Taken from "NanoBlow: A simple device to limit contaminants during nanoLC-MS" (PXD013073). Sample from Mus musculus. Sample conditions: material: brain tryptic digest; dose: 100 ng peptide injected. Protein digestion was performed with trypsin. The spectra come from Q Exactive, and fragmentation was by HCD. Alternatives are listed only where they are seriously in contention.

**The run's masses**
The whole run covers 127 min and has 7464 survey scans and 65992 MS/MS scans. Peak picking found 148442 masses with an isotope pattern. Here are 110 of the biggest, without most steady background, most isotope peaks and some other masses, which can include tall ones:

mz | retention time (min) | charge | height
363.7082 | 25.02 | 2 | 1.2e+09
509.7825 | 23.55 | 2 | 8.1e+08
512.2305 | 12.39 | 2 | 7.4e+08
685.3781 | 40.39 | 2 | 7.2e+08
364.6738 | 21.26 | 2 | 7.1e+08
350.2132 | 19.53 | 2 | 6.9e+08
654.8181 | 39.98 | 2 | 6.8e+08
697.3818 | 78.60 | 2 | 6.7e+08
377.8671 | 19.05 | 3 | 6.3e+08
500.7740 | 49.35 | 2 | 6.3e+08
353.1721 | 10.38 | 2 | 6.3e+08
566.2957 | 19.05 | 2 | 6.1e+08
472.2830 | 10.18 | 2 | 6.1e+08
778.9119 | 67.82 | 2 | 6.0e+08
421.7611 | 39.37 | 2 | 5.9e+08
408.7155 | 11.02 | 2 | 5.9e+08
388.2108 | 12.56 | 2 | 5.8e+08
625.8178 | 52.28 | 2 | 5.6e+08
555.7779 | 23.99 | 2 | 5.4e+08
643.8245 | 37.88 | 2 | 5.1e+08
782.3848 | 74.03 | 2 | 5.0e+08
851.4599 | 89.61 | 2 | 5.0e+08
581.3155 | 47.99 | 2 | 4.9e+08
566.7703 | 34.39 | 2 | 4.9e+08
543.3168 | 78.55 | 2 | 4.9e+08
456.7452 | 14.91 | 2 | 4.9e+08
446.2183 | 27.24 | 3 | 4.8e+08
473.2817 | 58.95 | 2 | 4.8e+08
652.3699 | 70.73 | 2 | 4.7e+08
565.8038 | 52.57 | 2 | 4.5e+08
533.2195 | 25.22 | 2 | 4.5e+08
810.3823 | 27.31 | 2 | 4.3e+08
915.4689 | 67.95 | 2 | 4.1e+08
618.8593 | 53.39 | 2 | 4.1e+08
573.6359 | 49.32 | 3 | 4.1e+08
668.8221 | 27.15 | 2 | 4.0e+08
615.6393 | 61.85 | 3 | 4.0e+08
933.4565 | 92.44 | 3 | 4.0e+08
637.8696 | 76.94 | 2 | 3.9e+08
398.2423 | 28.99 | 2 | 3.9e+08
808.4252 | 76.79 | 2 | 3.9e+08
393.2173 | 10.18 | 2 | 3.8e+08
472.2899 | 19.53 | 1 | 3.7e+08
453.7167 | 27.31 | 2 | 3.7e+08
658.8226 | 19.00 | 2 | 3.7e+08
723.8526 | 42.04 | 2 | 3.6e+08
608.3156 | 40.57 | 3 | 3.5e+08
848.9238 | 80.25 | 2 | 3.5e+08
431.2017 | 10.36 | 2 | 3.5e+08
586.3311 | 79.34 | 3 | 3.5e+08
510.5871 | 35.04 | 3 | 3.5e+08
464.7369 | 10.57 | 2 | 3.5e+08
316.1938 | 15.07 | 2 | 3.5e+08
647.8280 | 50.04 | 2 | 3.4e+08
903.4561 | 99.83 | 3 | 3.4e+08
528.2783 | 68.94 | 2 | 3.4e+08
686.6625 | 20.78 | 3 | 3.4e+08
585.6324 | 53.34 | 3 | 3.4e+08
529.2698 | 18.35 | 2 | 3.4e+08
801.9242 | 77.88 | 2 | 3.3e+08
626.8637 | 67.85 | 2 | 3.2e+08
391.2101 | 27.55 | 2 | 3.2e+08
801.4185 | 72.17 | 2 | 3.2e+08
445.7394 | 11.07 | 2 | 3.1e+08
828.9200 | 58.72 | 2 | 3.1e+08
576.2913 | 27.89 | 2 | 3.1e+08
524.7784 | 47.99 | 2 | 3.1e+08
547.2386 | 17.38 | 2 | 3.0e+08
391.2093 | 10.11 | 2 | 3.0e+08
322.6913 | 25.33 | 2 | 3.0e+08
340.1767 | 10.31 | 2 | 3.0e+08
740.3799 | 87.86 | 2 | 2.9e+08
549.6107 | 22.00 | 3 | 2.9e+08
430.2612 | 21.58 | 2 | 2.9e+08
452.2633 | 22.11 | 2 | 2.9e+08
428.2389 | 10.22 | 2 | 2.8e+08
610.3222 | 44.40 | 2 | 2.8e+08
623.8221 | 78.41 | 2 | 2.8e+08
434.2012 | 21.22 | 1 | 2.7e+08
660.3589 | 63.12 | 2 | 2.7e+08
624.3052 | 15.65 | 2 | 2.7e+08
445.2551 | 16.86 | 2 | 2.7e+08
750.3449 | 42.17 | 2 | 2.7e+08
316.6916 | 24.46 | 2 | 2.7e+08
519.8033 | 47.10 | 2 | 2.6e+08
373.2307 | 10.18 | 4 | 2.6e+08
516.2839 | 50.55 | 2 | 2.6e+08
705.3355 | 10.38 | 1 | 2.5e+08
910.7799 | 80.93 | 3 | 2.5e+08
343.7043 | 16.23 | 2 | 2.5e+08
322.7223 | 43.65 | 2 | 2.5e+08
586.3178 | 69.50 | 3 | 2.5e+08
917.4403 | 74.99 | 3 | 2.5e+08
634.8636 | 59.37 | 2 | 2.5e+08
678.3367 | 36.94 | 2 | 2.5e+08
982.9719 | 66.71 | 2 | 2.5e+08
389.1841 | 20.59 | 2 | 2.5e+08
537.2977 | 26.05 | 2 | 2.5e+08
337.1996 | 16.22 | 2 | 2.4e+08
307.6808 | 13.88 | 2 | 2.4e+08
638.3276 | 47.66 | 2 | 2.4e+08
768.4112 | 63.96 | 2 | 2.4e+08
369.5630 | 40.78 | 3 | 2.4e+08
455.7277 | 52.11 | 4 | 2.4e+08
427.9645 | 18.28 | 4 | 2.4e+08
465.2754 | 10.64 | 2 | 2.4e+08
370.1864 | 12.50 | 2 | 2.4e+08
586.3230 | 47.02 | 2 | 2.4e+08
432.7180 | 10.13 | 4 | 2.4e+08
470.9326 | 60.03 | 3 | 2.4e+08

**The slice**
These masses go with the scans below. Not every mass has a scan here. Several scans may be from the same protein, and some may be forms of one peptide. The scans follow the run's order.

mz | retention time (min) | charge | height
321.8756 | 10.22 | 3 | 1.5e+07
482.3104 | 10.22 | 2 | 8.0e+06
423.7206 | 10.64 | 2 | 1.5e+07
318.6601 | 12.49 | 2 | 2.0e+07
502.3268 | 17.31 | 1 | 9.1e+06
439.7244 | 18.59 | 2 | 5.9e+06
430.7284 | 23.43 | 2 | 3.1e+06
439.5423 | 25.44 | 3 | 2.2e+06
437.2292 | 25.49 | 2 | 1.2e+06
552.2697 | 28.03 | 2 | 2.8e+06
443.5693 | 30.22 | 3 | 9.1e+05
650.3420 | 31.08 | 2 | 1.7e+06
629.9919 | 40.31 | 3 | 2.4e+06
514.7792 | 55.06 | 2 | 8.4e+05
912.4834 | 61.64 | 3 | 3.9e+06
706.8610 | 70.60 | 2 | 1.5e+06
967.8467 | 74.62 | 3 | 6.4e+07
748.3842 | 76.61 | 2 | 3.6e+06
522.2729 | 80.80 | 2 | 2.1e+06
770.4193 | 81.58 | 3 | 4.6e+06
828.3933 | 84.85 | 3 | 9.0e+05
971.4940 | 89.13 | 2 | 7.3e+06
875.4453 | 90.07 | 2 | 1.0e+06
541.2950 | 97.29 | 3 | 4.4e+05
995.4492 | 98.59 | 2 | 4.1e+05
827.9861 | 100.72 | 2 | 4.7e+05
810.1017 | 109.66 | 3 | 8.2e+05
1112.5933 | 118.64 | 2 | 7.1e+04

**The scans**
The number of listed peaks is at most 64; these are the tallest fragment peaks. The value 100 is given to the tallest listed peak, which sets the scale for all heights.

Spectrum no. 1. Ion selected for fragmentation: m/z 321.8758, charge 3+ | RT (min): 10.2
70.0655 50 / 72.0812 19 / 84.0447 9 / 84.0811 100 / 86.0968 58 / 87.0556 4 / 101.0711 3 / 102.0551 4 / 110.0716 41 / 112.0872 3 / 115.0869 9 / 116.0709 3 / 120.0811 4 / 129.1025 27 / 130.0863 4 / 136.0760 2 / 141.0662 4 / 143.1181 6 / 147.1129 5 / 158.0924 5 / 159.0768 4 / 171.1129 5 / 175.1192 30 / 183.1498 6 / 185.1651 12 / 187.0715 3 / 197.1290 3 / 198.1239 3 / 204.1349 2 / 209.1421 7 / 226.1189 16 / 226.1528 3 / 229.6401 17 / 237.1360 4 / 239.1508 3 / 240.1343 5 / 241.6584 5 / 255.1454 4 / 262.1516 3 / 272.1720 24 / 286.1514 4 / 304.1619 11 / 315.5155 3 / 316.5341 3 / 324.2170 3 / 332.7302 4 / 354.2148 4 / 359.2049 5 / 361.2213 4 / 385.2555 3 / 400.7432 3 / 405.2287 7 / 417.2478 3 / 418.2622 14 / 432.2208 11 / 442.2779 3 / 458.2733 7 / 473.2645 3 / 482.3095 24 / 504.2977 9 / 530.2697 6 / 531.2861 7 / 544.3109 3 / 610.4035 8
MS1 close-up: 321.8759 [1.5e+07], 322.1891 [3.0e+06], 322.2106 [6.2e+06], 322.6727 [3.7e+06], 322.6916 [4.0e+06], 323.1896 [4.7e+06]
Fragment assignments: 175.1192: y1+, 272.1720: y2+, 385.2555: y3+, 610.4035: y5+, 418.2622: y7++, 226.1528: b2+, 354.2148: b3+, 482.3095: b4+, 241.6584: b4++, 158.0924: y1-NH3+, 255.1454: y2-NH3+, 361.2213: y6-NH3++, 70.0655: Imm-P, 84.0447: Imm-Q-NH3, 84.0811: Imm-K-NH3, 86.0968: Imm-L/I, 101.0711: Imm-Q, 112.0872: Imm-R-NH3
Putative IDs:
#1 KPQKPIPR: firm
From: Sodium channel protein type 2 subunit alpha (Scn2a, B1AWN6) (or a close relative)

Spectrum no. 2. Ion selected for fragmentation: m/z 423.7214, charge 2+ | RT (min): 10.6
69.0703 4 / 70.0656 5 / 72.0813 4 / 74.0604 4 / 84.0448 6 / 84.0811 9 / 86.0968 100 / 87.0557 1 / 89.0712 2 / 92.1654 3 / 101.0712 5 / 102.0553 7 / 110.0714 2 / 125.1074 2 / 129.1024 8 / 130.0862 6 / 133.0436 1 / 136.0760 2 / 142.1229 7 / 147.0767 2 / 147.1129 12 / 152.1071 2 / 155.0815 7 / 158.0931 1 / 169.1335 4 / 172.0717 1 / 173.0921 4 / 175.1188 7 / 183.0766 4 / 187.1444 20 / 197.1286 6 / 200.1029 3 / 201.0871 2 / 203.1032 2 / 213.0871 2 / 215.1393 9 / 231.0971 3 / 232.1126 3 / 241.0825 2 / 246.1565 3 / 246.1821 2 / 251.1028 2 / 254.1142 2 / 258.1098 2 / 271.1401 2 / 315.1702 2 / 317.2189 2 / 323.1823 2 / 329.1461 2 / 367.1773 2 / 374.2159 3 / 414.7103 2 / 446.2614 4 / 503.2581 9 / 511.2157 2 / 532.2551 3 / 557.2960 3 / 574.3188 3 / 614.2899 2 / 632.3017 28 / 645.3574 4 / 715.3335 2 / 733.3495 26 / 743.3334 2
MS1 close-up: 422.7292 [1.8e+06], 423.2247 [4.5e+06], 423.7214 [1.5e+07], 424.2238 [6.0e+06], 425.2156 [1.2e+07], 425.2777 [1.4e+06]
Fragment assignments: 175.1188: y1+, 246.1565: y2+, 374.2159: y3+, 503.2581: y4+, 632.3017: y5+, 733.3495: y6+, 367.1773: y6++, 215.1393: b2+, 158.0931: y1-NH3+, 614.2899: y5-H2O+, 715.3335: y6-H2O+, 197.1286: b2-H2O+, 187.1444: a2+, 414.7103: precursor-H2O++, 200.1029: int. QA, 203.1032: int. TE-CO, 213.0871: int. TE-H2O, 231.0971: int. TE, 258.1098: int. EQ, 329.1461: int. EQA, 74.0604: Imm-T, 84.0448: Imm-E-H2O, 86.0968: Imm-L/I, 101.0712: Imm-Q, 102.0553: Imm-E
Putative IDs:
#1 ITEEQAR: tentative
#2 LTEEQAR: tentative
The I/L forms fit the peaks equally well.
From: Disks large homolog 4 (Dlg4, Q62108) (or a close relative)

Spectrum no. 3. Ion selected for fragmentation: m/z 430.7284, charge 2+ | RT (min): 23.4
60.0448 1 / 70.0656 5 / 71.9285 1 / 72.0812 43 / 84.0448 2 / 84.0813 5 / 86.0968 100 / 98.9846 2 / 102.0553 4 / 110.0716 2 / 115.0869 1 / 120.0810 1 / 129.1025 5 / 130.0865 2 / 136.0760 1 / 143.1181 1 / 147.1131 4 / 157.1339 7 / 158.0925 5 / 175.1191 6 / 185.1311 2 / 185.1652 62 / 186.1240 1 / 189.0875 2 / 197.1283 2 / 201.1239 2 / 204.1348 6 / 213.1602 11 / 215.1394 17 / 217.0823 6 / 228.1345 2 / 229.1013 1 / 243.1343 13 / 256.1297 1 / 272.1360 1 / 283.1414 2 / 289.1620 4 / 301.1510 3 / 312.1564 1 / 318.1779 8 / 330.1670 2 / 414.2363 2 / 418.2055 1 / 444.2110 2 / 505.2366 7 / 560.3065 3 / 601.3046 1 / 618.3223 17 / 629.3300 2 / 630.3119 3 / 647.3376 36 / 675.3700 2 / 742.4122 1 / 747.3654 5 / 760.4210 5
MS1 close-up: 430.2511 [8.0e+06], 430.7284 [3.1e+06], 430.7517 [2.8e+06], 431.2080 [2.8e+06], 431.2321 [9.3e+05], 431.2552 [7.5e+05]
Fragment assignments: 175.1191: y1+, 289.1620: y2+, 418.2055: y3+, 505.2366: y4+, 618.3223: y5+, 747.3654: y6+, 243.1343: b2+, 158.0925: y1-NH3+, 272.1360: y2-NH3+, 301.1510: y5-NH3++, 215.1394: a2+, 189.0875: int. SE-CO, 201.1239: int. LS, 217.0823: int. SE, 312.1564: int. ELS-H2O, 330.1670: int. ELS, 444.2110: int. LSEN, 60.0448: Imm-S, 84.0448: Imm-E-H2O, 86.0968: Imm-L/I, 102.0553: Imm-E
Putative IDs:
#1 LELSENR: firm
From: Acidic leucine-rich nuclear phosphoprotein 32 family member A (Anp32a, O35381) (or a close relative)

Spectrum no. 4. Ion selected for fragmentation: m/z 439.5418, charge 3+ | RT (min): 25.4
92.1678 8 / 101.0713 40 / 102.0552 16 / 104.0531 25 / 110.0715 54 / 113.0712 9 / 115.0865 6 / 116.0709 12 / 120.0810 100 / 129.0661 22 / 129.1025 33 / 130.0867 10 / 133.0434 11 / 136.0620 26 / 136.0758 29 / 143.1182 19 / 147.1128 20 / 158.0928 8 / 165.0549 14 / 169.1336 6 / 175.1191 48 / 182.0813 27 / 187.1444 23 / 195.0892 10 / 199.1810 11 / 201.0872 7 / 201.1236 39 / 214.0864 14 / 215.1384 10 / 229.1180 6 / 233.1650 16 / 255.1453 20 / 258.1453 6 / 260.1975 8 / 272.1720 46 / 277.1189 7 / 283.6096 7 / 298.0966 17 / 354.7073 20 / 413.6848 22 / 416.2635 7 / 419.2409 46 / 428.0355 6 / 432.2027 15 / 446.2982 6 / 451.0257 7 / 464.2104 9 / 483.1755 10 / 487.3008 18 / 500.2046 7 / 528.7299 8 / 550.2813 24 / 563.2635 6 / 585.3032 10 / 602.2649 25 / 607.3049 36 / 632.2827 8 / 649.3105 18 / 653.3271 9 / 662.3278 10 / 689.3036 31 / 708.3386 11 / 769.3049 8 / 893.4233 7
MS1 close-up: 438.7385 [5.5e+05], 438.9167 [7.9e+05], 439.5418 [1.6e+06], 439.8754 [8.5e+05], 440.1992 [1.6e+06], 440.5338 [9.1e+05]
Fragment assignments: 175.1191: y1+, 432.2027: y3+, 632.2827: y5+, 689.3036: y6+, 413.6848: y7++, 464.2104: y8++, 528.7299: y9++, 602.2649: y10++, 158.0928: y1-NH3+, 233.1650: a2+, 102.0552: Imm-E, 110.0715: Imm-H, 120.0810: Imm-F, 133.0434: Imm-C(cam)
Putative IDs:
#1 IFETHGAEPC(+57.02)R: good
From: Erythrocyte membrane protein band 4.1 like 1 (Epb41l1, E9PV14)
Probably co-isolated: GAC(+57.02)HGQTGMFPR [z=3] - 129.0661: b2+, 272.1720: y2+, 419.2409: y3+, 483.1755: b5+, 550.2813: y4+, 607.3049: y5+, 769.3049: b8+

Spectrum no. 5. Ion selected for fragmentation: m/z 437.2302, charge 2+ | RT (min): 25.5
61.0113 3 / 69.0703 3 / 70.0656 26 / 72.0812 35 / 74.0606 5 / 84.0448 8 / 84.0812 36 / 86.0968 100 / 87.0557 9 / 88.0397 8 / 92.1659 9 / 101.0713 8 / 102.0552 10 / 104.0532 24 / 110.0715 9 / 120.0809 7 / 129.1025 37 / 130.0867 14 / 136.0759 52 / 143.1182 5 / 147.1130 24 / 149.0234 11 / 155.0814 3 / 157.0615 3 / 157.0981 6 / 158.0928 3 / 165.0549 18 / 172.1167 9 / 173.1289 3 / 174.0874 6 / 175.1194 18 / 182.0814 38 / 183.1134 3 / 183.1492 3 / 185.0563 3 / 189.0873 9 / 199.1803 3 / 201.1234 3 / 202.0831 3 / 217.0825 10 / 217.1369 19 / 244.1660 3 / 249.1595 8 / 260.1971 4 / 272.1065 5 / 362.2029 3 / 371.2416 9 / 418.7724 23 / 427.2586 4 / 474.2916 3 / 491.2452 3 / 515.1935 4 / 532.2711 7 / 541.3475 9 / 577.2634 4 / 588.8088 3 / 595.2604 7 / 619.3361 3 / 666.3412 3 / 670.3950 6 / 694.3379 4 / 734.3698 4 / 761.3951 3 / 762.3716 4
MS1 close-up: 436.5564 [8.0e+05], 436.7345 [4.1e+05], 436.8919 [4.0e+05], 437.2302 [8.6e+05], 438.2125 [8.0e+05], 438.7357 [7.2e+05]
Fragment assignments: 147.1130: y1+, 260.1971: y2+, 474.2916: y4+, 272.1065: b2+, 515.1935: b4+, 129.1025: y1-H2O+, 130.0867: y1-NH3+, 72.0812: Imm-V, 84.0448: Imm-Q-NH3, 84.0812: Imm-K-NH3, 86.0968: Imm-L/I, 88.0397: Imm-D, 101.0713: Imm-Q
Putative IDs:
#1 C(+39.99)KQDVLK: fair
From: Protein kinase C and casein kinase substrate in neurons protein 2 (Pacsin2, Q9WVE8), if the peptide is right

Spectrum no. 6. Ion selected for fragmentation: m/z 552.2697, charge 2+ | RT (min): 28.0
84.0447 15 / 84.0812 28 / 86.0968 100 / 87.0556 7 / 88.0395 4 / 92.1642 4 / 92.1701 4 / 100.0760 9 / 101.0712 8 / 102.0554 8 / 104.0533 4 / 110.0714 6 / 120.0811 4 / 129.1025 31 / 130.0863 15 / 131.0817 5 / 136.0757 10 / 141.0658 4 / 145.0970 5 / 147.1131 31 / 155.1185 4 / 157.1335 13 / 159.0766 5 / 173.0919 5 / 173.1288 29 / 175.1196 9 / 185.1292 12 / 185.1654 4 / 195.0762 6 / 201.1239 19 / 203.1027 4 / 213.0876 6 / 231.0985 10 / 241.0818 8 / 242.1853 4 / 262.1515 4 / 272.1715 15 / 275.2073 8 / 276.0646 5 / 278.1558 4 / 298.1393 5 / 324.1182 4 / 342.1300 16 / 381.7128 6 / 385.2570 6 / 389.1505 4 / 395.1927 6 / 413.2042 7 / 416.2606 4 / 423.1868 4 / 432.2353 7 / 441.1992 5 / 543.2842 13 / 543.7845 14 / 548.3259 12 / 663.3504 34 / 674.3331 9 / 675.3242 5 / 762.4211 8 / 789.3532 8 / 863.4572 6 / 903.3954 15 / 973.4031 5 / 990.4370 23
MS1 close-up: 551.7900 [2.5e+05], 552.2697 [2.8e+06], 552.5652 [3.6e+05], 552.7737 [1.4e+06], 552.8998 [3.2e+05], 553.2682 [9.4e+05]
Fragment assignments: 175.1196: y1+, 272.1715: y2+, 385.2570: y3+, 674.3331: y5+, 789.3532: y6+, 903.3954: y7+, 990.4370: y8+, 201.1239: b2+, 973.4031: y8-NH3+, 298.1393: b3-NH3+, 173.1288: a2+, 84.0447: Imm-E-H2O, 86.0968: Imm-L/I, 87.0556: Imm-N, 88.0395: Imm-D, 102.0554: Imm-E
Putative IDs:
#1 ISNDC(+57.02)ELPR: firm
From: Sodium channel protein type 2 subunit alpha (Scn2a, B1AWN6)

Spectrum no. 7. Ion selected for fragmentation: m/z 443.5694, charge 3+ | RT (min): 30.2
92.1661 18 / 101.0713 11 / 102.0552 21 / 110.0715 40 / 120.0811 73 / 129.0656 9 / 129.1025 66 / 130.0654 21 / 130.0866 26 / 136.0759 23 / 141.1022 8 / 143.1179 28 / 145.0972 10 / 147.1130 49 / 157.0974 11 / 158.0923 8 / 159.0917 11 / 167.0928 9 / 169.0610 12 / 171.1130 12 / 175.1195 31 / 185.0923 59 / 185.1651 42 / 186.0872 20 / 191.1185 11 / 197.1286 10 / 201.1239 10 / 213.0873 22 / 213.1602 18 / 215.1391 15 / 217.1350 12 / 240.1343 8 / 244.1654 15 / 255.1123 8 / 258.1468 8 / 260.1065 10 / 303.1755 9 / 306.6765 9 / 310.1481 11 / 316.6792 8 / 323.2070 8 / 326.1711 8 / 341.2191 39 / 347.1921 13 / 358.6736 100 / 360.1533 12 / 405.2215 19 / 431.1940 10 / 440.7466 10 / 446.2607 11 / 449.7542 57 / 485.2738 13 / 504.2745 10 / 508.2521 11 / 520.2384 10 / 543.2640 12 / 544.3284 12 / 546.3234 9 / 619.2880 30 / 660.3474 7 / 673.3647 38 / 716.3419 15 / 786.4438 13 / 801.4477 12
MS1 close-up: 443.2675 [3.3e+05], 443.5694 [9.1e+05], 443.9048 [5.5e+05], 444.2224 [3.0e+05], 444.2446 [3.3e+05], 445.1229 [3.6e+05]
Fragment assignments: 147.1130: y1+, 244.1654: y2+, 341.2191: y3+, 171.1130: y3++, 801.4477: y8+, 449.7542: y9++, 485.2738: y10++, 405.2215: y12+++, 213.0873: b2+, 360.1533: b3+, 431.1940: b4+, 543.2640: b11++, 129.1025: y1-H2O+, 130.0866: y1-NH3+, 323.2070: y3-H2O+, 440.7466: y9-H2O++, 185.0923: a2+, 120.0811: Imm-F
Putative IDs:
#1 DPFAPSSSAKPPK: firm
From: Epidermal growth factor receptor substrate 15-like 1 (Eps15l1, Q60902)

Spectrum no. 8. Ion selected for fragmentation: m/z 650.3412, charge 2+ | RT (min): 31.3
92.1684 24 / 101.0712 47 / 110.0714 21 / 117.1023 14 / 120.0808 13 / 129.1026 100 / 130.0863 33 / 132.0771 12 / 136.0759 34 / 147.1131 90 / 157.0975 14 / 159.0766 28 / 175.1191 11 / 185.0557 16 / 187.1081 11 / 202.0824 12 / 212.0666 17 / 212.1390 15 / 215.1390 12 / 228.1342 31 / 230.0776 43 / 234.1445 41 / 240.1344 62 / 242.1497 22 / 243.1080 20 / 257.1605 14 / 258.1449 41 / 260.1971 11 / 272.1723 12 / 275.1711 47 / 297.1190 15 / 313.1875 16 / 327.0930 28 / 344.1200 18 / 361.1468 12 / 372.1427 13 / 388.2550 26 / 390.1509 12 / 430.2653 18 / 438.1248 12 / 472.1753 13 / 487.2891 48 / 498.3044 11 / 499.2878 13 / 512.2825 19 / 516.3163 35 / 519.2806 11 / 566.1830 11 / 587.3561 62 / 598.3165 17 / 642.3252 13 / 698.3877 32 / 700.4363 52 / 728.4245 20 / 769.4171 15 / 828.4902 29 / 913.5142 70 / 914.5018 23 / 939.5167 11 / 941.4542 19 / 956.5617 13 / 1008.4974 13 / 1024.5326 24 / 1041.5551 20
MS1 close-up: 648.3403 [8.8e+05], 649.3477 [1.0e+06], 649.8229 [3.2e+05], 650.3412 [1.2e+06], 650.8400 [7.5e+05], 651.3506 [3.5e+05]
Fragment assignments: 147.1131: y1+, 275.1711: y2+, 388.2550: y3+, 516.3163: y4+, 587.3561: y5+, 700.4363: y6+, 828.4902: y7+, 956.5617: y8+, 230.0776: b2+, 344.1200: b3+, 472.1753: b4+, 129.1026: y1-H2O+, 130.0863: y1-NH3+, 257.1605: y2-H2O+, 258.1449: y2-NH3+, 498.3044: y4-H2O+, 499.2878: y4-NH3+, 939.5167: y8-NH3+, 212.0666: b2-H2O+, 327.0930: b3-NH3+, 202.0824: a2+, 313.1875: int. QLA, 101.0712: Imm-Q
Putative IDs:
#1 NN(+0.98)NQQLAQLQK: tentative
#2 N(+0.98)NNQQLAQLQK: tentative
The peaks do not settle the modification site.
From: Nck-associated protein 1 (Nckap1, P28660)

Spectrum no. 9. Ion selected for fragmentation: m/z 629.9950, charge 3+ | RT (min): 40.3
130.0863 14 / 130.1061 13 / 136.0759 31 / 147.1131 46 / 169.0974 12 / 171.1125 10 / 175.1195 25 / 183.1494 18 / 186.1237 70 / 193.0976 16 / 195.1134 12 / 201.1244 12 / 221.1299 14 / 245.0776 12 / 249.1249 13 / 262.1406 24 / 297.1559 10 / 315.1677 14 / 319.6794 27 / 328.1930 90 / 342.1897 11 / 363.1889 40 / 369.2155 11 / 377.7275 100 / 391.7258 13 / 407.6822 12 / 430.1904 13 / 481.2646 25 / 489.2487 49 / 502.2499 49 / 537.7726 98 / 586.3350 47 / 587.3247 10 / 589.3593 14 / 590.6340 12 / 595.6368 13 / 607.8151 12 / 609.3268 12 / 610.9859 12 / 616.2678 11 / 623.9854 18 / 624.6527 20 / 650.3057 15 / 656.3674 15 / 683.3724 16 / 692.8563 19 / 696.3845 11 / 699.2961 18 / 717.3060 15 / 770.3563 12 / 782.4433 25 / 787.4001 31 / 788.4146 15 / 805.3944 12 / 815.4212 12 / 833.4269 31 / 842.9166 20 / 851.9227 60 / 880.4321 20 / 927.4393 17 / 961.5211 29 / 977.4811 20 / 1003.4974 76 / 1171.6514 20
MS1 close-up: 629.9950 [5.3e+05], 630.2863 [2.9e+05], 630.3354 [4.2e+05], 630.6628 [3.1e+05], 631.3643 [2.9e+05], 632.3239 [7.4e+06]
Fragment assignments: 147.1131: y1+, 262.1406: y2+, 363.1889: y3+, 589.3593: y5+, 833.4269: y7+, 961.5211: y8+, 481.2646: y8++, 1171.6514: y10+, 586.3350: y10++, 787.4001: y14++, 851.9227: y15++, 610.9859: y16+++, 186.1237: b2+, 315.1677: b3+, 430.1904: b4+, 616.2678: b6+, 717.3060: b7+, 407.6822: b8++, 927.4393: b9+, 650.3057: b12++, 130.0863: y1-NH3+, 815.4212: y7-H2O+, 656.3674: y12-H2O++, 842.9166: y15-H2O++, 169.0974: b2-NH3+, 297.1559: b3-H2O+, 699.2961: b7-H2O+, 805.3944: b15-NH3++, 623.9854: precursor-H2O+++, 245.0776: int. ED, 369.2155: int. GTPI
Putative IDs:
#1 GKEDEGTPIKEDIITDK: firm
From: Sodium channel protein type 2 subunit alpha (Scn2a, B1AWN6)

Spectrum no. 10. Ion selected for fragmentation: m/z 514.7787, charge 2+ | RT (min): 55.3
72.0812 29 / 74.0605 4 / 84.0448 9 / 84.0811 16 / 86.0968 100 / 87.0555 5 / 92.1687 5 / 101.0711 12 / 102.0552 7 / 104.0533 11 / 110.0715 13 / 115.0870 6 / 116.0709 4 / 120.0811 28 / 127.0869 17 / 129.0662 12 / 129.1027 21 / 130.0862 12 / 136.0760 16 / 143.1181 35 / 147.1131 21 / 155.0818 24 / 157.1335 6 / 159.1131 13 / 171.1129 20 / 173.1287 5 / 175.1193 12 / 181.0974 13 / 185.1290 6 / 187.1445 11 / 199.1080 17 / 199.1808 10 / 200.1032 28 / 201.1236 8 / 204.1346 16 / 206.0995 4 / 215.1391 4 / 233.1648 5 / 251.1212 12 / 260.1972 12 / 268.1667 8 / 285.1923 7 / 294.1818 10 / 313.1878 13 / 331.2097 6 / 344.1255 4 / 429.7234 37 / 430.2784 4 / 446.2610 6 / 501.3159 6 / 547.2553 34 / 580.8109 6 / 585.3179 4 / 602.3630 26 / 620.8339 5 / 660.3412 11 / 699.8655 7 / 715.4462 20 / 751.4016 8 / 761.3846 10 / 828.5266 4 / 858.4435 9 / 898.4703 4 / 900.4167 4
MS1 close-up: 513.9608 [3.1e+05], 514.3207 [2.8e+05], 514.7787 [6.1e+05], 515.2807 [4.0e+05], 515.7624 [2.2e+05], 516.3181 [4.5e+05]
Fragment assignments: 147.1131: y1+, 204.1346: y2+, 547.2553: y5+, 660.3412: y6+, 761.3846: y7+, 858.4435: y8+, 429.7234: y8++, 171.1129: b2+, 268.1667: b3+, 129.1027: y1-H2O+, 130.0862: y1-NH3+, 143.1181: a2+, 344.1255: int. PMN(+0.98), 74.0605: Imm-T, 84.0811: Imm-K-NH3, 86.0968: Imm-L/I, 104.0533: Imm-M
Putative IDs:
#1 GIPTLPMN(+0.98)GK: good
From: Sodium channel protein type 2 subunit alpha (Scn2a, B1AWN6)

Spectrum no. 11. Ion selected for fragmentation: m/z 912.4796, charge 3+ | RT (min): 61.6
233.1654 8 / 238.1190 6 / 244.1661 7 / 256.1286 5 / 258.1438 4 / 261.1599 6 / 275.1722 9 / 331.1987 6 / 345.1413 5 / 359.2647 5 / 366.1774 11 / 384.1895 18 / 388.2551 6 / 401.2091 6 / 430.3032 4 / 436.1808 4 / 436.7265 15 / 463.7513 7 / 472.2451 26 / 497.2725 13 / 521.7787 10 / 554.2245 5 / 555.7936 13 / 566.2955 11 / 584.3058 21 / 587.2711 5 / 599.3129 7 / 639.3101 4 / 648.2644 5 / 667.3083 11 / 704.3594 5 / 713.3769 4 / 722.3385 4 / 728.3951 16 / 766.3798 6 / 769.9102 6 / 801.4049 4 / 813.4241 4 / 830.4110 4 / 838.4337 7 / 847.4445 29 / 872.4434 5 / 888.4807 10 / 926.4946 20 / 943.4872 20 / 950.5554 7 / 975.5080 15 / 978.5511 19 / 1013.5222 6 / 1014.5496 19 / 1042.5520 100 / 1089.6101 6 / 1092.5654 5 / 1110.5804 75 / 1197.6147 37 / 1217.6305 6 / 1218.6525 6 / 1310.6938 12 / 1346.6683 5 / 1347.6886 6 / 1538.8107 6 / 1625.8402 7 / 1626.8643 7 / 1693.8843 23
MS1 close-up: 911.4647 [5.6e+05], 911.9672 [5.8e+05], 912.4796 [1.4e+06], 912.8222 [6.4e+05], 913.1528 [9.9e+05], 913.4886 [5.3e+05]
Fragment assignments: none made
Putative IDs: none found

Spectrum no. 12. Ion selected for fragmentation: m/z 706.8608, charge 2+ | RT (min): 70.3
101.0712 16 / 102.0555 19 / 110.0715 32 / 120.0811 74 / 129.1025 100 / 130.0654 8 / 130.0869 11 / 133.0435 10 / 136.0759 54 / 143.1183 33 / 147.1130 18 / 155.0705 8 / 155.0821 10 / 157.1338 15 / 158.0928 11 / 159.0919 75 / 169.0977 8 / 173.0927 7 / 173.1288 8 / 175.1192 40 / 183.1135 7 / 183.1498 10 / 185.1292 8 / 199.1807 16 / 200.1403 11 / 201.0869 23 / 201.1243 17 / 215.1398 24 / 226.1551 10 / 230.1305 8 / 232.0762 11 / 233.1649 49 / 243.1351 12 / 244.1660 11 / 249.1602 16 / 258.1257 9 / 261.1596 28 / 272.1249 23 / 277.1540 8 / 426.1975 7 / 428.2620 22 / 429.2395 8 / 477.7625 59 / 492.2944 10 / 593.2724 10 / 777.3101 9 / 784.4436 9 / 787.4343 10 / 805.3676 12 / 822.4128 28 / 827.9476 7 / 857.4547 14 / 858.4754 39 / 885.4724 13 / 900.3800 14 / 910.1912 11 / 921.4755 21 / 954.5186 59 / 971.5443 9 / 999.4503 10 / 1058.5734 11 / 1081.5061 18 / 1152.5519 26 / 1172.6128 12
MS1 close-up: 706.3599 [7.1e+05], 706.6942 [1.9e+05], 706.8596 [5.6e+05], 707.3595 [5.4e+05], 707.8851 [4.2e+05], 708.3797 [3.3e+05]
Fragment assignments: 175.1192: y1+, 492.2944: y4+, 822.4128: y7+, 921.4755: y8+, 1081.5061: y9+, 1152.5519: y10+, 261.1596: b2+, 158.0928: y1-NH3+, 233.1649: a2+, 101.0712: Imm-Q, 120.0811: Imm-F, 133.0435: Imm-C(cam)
Putative IDs:
#1 FLAC(+57.02)VSQDGFLR: firm
From: WD repeat-containing protein 20 (Wdr20, Q9D5R2)

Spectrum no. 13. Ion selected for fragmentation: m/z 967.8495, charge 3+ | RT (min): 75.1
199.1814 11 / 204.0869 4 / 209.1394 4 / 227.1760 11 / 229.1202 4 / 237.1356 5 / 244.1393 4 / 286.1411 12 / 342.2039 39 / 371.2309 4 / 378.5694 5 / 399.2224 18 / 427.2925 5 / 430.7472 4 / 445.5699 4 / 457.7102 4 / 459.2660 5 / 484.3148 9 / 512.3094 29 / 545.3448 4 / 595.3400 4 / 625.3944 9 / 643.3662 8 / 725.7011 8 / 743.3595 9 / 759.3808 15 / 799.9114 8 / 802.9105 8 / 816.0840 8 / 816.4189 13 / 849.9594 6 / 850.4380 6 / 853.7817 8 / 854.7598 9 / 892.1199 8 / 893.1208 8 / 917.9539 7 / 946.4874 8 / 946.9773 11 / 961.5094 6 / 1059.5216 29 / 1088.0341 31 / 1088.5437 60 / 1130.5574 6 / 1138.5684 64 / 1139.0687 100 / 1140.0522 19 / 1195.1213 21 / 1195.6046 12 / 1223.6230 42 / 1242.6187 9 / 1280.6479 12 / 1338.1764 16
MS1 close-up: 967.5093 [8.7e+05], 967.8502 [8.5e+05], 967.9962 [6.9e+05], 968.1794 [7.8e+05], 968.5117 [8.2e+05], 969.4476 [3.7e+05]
Fragment assignments: none made
Putative IDs: unknown

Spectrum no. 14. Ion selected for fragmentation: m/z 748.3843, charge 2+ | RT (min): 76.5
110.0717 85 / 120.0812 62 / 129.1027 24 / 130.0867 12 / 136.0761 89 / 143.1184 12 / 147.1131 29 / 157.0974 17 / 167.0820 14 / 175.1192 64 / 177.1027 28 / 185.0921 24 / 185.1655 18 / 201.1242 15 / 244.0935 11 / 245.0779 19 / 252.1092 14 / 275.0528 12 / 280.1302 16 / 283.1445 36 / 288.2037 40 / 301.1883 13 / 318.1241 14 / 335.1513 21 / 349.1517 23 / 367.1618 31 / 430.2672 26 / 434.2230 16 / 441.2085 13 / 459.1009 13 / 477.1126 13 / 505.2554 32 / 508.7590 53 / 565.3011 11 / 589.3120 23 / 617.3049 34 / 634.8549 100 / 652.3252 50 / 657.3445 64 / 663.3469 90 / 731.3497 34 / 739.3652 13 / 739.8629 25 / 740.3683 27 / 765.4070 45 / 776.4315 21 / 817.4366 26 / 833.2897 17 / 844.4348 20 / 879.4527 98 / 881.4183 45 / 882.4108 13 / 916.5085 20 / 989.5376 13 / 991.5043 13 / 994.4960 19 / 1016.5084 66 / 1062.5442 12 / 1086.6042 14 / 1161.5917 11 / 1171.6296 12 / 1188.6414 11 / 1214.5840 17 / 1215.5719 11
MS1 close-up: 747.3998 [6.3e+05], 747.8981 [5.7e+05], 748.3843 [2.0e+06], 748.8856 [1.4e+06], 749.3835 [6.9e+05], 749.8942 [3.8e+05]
Fragment assignments: 175.1192: y1+, 335.1513: y2+, 434.2230: y3+, 505.2554: y4+, 652.3252: y5+, 765.4070: y6+, 879.4527: y7+, 1016.5084: y8+, 508.7590: y8++, 565.3011: y9++, 657.3445: y11++, 280.1302: b3+, 367.1618: b4+, 617.3049: b6+, 731.3497: b7+, 844.4348: b8+, 991.5043: b9+, 1062.5442: b10+, 318.1241: y2-NH3+, 349.1517: b4-H2O+, 589.3120: a6+, 739.8629: precursor-NH3++, 157.0974: int. PS-CO, 167.0820: int. PS-H2O, 185.0921: int. PS, 201.1242: int. SL, 252.1092: int. HN, 110.0717: Imm-H, 120.0812: Imm-F, 740.3683: precursor-NH3++ isotope
Putative IDs:
#1 (-17.03)-QAPSLHNLFAVC(+57.02)R: firm
From: Auxilin (Dnajc6, Q80TZ3)

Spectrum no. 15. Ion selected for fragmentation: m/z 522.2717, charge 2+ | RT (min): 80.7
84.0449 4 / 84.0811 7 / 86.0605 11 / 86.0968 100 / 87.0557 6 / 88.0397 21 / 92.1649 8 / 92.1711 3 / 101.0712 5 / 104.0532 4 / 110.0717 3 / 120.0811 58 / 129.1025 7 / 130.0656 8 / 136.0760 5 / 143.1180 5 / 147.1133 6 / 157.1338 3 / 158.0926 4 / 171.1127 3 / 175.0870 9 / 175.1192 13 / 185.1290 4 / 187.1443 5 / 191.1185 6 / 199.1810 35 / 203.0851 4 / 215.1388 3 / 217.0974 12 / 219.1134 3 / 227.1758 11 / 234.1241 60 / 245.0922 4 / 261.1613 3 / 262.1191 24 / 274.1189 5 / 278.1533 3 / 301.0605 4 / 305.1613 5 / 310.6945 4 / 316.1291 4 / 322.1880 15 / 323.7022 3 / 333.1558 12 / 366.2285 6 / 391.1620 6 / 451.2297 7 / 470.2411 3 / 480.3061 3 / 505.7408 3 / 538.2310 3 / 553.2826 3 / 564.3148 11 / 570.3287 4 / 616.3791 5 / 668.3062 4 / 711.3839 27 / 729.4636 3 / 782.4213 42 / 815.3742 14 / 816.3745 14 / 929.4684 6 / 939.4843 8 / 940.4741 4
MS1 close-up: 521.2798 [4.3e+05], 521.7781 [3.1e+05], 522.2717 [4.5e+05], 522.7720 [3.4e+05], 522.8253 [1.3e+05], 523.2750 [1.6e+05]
Fragment assignments: 175.1192: y1+, 322.1880: y2+, 451.2297: y3+, 564.3148: y4+, 711.3839: y5+, 782.4213: y6+, 262.1191: b2+, 333.1558: b3+, 158.0926: y1-NH3+, 245.0922: b2-NH3+, 316.1291: b3-NH3+, 87.0557: a1+, 234.1241: a2+, 305.1613: a3+, 191.1185: int. FA-CO, 219.1134: int. FA, 261.1613: int. FL, 84.0449: Imm-E-H2O, 86.0968: Imm-L/I, 120.0811: Imm-F
Putative IDs:
#1 NFAFLEFR: firm
From: Splicing factor U2AF 65 kDa subunit (U2af2, P26369)

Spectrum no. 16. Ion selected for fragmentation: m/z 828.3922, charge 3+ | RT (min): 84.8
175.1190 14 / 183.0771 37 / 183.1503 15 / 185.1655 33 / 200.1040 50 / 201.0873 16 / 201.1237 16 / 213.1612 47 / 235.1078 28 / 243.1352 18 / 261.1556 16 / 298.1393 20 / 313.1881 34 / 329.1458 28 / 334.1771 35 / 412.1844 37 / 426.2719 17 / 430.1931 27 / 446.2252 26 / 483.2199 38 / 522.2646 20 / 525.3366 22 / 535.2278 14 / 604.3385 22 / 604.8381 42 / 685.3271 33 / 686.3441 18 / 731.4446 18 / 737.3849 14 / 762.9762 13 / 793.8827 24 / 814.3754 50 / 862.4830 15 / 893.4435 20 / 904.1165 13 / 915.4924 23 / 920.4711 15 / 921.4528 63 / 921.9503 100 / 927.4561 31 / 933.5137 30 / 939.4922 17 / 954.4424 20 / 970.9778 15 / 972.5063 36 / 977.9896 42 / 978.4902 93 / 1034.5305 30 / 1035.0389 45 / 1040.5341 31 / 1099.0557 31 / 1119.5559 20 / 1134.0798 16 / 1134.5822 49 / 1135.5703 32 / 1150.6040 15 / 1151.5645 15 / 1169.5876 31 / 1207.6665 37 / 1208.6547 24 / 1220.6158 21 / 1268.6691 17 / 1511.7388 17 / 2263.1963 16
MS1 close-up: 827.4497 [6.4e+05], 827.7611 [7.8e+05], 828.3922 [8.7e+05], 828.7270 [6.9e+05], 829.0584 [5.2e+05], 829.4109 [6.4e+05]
Fragment assignments: 261.1556: y2+, 522.2646: y4+, 685.3271: y5+, 814.3754: y6+, 927.4561: y7+, 1040.5341: y8+, 1169.5876: y9+, 1268.6691: y10+, 1511.7388: y12+, 201.0873: b2+, 329.1458: b3+, 430.1931: b4+, 1151.5645: y9-H2O+, 183.0771: b2-H2O+, 412.1844: b4-H2O+, 483.2199: b5-H2O+
Putative IDs:
#1 (+42.01)-SAQTASGPTEDQVEILEYNFNK: firm
From: Homeodomain-only protein (Hopx, Q8R1H0)

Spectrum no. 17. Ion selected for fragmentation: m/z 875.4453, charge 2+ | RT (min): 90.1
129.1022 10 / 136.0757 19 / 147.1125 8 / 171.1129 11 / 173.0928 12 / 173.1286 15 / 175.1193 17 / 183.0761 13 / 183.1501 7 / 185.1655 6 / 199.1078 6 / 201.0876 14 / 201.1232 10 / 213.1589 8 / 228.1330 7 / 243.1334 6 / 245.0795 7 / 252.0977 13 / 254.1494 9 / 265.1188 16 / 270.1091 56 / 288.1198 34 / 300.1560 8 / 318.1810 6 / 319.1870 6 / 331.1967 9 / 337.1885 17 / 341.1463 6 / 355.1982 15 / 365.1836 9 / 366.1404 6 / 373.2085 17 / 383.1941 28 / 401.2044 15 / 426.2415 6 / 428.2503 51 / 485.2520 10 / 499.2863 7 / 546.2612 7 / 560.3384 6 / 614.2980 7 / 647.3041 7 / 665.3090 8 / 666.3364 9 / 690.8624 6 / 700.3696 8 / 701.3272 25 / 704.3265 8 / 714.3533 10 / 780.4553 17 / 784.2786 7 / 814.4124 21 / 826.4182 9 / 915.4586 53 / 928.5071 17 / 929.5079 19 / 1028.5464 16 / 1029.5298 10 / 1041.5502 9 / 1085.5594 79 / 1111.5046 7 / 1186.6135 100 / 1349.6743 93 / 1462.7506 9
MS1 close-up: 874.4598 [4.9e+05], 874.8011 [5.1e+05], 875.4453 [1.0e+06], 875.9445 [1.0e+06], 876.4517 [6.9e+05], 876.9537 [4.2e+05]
Fragment assignments: 175.1193: y1+, 485.2520: y3+, 614.2980: y4+, 701.3272: y5+, 814.4124: y6+, 915.4586: y7+, 1028.5464: y8+, 1085.5594: y9+, 1186.6135: y10+, 1349.6743: y11+, 1462.7506: y12+, 201.0876: b2+, 288.1198: b3+, 401.2044: b4+, 666.3364: y11-H2O++, 183.0761: b2-H2O+, 270.1091: b3-H2O+, 383.1941: b4-H2O+, 546.2612: b5-H2O+, 647.3041: b6-H2O+, 704.3265: b7-H2O+, 173.0928: a2+, 373.2085: a4+, 171.1129: int. GI, 173.1286: int. SI-CO, 201.1232: int. SI, 265.1188: int. YT, 136.0757: Imm-Y
Putative IDs:
#1 EASIYTGITLSEYFR: firm
From: V-type proton ATPase catalytic subunit A (Atp6v1a, P50516)

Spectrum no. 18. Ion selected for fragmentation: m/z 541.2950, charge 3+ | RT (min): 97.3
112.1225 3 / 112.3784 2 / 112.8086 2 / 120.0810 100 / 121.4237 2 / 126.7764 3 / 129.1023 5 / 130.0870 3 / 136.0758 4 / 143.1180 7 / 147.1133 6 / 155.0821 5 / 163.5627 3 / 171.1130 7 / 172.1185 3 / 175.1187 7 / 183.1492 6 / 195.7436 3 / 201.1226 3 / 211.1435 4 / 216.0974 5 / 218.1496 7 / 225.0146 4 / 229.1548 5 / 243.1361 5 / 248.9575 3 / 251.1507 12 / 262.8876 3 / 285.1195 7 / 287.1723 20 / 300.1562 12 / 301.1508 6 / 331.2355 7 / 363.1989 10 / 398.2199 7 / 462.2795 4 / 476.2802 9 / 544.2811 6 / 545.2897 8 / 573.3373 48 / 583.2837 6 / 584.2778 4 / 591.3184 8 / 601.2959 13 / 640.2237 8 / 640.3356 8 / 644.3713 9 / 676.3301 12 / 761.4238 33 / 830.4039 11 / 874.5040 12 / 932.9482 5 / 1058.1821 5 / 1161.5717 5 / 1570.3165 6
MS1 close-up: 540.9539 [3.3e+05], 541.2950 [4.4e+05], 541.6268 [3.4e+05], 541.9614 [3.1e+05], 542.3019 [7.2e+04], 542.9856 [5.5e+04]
Fragment assignments: 147.1133: y1+, 218.1496: y2+, 331.2355: y3+, 462.2795: y4+, 591.3184: y5+, 761.4238: y7+, 874.5040: y8+, 216.0974: b2+, 601.2959: b6+, 129.1023: y1-H2O+, 130.0870: y1-NH3+, 201.1226: y2-NH3+, 285.1195: b3-H2O+, 583.2837: b6-H2O+, 584.2778: b6-NH3+, 143.1180: int. LG-CO, 171.1130: int. LG, 243.1361: int. LE, 300.1562: int. GLE, 301.1508: int. NSV, 120.0810: Imm-F
Putative IDs:
#1 TNSVQAFLGLEMLAK: firm
From: Synaptojanin-1 (Synj1, Q8CHC4)

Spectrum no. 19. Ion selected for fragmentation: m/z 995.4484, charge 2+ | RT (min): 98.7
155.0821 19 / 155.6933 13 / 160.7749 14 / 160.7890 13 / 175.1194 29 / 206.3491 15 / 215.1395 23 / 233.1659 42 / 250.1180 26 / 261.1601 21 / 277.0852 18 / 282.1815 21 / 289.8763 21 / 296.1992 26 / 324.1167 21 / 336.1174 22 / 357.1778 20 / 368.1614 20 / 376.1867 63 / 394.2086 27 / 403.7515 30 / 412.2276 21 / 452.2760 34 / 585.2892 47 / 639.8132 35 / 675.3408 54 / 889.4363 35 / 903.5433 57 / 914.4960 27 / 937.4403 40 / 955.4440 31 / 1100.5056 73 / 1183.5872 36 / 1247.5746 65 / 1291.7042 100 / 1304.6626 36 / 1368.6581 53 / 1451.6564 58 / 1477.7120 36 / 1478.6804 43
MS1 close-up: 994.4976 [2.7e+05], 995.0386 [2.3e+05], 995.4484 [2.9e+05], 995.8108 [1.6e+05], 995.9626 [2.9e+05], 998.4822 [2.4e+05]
Fragment assignments: 175.1194: y1+, 675.3408: y6+, 937.4403: y8+, 1100.5056: y9+, 1247.5746: y10+, 1451.6564: y12+, 261.1601: b2+, 376.1867: b3+, 233.1659: a2+, 336.1174: int. DYG, 357.1778: int. EVQ, 368.1614: int. YGF
Putative IDs:
#1 FLDYGFFYFDGSEVQR: good
From: Synaptojanin-1 (Synj1, Q8CHC4)

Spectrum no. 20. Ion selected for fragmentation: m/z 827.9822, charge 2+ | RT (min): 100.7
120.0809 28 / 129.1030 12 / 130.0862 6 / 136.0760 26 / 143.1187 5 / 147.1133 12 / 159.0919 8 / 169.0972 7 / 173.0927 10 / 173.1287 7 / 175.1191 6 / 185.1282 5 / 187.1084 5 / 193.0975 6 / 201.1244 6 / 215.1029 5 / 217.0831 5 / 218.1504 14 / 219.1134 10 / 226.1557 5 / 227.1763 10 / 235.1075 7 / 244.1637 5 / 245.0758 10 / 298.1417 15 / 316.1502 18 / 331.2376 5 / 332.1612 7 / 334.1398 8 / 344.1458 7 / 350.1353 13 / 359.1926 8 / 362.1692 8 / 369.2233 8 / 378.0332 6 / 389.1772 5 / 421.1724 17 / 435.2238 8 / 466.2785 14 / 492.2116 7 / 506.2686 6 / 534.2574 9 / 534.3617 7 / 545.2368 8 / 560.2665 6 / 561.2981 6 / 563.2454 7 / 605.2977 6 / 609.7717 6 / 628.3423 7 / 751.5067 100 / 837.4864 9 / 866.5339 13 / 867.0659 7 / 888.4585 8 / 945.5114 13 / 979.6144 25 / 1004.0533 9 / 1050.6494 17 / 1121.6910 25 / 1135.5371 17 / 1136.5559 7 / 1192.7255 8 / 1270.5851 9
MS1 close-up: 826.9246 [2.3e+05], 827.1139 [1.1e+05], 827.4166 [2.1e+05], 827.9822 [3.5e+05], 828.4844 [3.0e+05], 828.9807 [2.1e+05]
Fragment assignments: 147.1133: y1+, 218.1504: y2+, 331.2376: y3+, 751.5067: y7+, 866.5339: y8+, 979.6144: y9+, 1050.6494: y10+, 1121.6910: y11+, 1192.7255: y12+, 201.1244: b2+, 316.1502: b3+, 534.2574: b5+, 605.2977: b6+, 129.1030: y1-H2O+, 130.0862: y1-NH3+, 298.1417: b3-H2O+, 173.1287: a2+, 185.1282: int. AL, 219.1134: int. FA, 227.1763: int. LL, 334.1398: int. DFA, 350.1353: int. SDF, 421.1724: int. SDFA, 534.3617: int. PPLLI, 120.0809: Imm-F
Putative IDs:
#1 LSDFAAALDPPLLIAK: firm
From: Sodium channel protein type 2 subunit alpha (Scn2a, B1AWN6) (or a close relative)

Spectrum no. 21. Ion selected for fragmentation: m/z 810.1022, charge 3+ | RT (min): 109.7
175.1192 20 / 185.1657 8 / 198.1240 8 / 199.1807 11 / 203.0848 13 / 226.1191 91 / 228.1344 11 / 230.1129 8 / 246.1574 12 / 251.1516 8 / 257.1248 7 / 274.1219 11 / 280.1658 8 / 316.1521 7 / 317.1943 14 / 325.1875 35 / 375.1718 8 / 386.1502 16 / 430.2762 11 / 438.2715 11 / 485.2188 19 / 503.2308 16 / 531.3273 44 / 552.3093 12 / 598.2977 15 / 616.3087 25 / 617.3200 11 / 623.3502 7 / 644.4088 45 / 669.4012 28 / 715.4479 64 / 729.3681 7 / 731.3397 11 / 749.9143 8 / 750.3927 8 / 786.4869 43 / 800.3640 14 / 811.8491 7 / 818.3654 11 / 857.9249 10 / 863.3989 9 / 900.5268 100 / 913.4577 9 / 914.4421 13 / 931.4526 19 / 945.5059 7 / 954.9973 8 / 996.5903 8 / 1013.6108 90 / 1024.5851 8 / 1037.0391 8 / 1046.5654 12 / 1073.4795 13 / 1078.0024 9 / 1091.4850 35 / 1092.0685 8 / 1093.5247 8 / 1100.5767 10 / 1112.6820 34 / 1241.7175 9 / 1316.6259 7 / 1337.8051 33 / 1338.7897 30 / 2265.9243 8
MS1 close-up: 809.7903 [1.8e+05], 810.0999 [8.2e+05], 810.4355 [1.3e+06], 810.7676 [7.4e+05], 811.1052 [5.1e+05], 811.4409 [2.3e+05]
Fragment assignments: 175.1192: y1+, 246.1574: y2+, 317.1943: y3+, 430.2762: y4+, 531.3273: y5+, 644.4088: y6+, 715.4479: y7+, 786.4869: y8+, 900.5268: y9+, 1013.6108: y10+, 1112.6820: y11+, 1337.8051: y13+, 669.4012: y13++, 203.0848: b2+, 274.1219: b3+, 375.1718: b4+, 503.2308: b5+, 616.3087: b6+, 731.3397: b7+, 818.3654: b8+, 931.4526: b9+, 1091.4850: b10+, 996.5903: y10-NH3+, 485.2188: b5-H2O+, 598.2977: b6-H2O+, 800.3640: b8-H2O+, 913.4577: b9-H2O+, 914.4421: b9-NH3+, 1073.4795: b10-H2O+, 198.1240: int. PQ-CO, 226.1191: int. PQ, 228.1344: int. QV, 230.1129: int. TQ, 257.1248: int. NAA, 316.1521: int. IDS, 325.1875: int. PQV, 386.1502: int. C(+57.02)PQ, 438.2715: int. PQVI, 623.3502: int. PQVINA
Putative IDs:
#1 MAATQIDSLC(+57.02)PQVINAALTLAAR: firm
From: Catenin alpha-2 (Ctnna2, Q61301)

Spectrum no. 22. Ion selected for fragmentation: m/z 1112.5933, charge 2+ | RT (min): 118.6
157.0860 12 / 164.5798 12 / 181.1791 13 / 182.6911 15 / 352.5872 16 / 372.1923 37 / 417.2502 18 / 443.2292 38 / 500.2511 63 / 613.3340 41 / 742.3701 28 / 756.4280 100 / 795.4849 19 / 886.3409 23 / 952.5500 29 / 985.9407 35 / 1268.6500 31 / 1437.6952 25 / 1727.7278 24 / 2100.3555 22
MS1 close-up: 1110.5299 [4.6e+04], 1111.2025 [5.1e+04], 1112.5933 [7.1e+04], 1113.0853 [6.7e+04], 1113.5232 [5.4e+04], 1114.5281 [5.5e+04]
Fragment assignments: 417.2502: y3+, 756.4280: y6+, 952.5500: y8+, 1268.6500: y11+, 372.1923: b3+, 443.2292: b4+, 500.2511: b5+, 613.3340: b6+
Putative IDs:
#1 (-17.03)-QFIAGLTELNDSPVPLELER: good
From: a variant or close relative of Syntaxin-binding protein 5-like (Stxbp5l, Q5DQR4)

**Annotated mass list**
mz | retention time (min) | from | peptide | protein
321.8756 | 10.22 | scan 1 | KPQKPIPR | Scn2a (or a close relative)
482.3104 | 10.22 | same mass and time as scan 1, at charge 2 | KPQKPIPR | Scn2a (or a close relative)
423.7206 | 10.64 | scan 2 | ITEEQAR (I or L uncertain) | Dlg4 (or a close relative)
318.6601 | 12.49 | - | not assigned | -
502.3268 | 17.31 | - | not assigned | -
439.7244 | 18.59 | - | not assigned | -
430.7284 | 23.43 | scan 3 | LELSENR | Anp32a (or a close relative)
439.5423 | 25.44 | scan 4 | IFETHGAEPC(+57.02)R | Epb41l1
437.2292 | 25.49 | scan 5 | C(+39.99)KQDVLK (uncertain) | Pacsin2, if the peptide is right
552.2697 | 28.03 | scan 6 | ISNDC(+57.02)ELPR | Scn2a
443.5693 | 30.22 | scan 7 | DPFAPSSSAKPPK | Eps15l1
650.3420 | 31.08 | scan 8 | NN(+0.98)NQQLAQLQK (site uncertain) | Nckap1
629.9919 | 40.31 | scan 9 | GKEDEGTPIKEDIITDK | Scn2a
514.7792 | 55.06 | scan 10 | GIPTLPMN(+0.98)GK | Scn2a
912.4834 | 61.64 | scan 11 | not assigned | -
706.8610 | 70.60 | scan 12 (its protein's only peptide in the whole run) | FLAC(+57.02)VSQDGFLR | Wdr20 (rests on one peptide)
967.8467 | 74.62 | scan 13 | not assigned | -
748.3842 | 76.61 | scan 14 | (-17.03)-QAPSLHNLFAVC(+57.02)R | Dnajc6
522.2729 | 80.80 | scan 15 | NFAFLEFR | U2af2
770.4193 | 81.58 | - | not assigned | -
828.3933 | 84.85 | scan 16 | (+42.01)-SAQTASGPTEDQVEILEYNFNK | Hopx
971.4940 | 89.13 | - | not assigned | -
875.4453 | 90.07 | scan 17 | EASIYTGITLSEYFR | Atp6v1a
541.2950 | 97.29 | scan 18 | TNSVQAFLGLEMLAK | Synj1
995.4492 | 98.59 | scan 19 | FLDYGFFYFDGSEVQR | Synj1
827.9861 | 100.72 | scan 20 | LSDFAAALDPPLLIAK | Scn2a (or a close relative)
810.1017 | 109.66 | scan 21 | MAATQIDSLC(+57.02)PQVINAALTLAAR | Ctnna2
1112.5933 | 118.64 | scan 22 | (-17.03)-QFIAGLTELNDSPVPLELER | a variant or close relative of Stxbp5l

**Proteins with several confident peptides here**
- Scans 1, 6, 9, 10 and 20: 5 peptides of Sodium channel protein type 2 subunit alpha (Scn2a, B1AWN6). These scans cover residues 634-643, 915-923, 1509-1516, 1819-1834 and 1938-1954 of its 2006 residues. 2 of the peptides could also come from a close relative.
- Scans 18 and 19: 2 peptides of Synaptojanin-1 (Synj1, Q8CHC4). These scans cover residues 358-373 and 390-404 of its 1574 residues.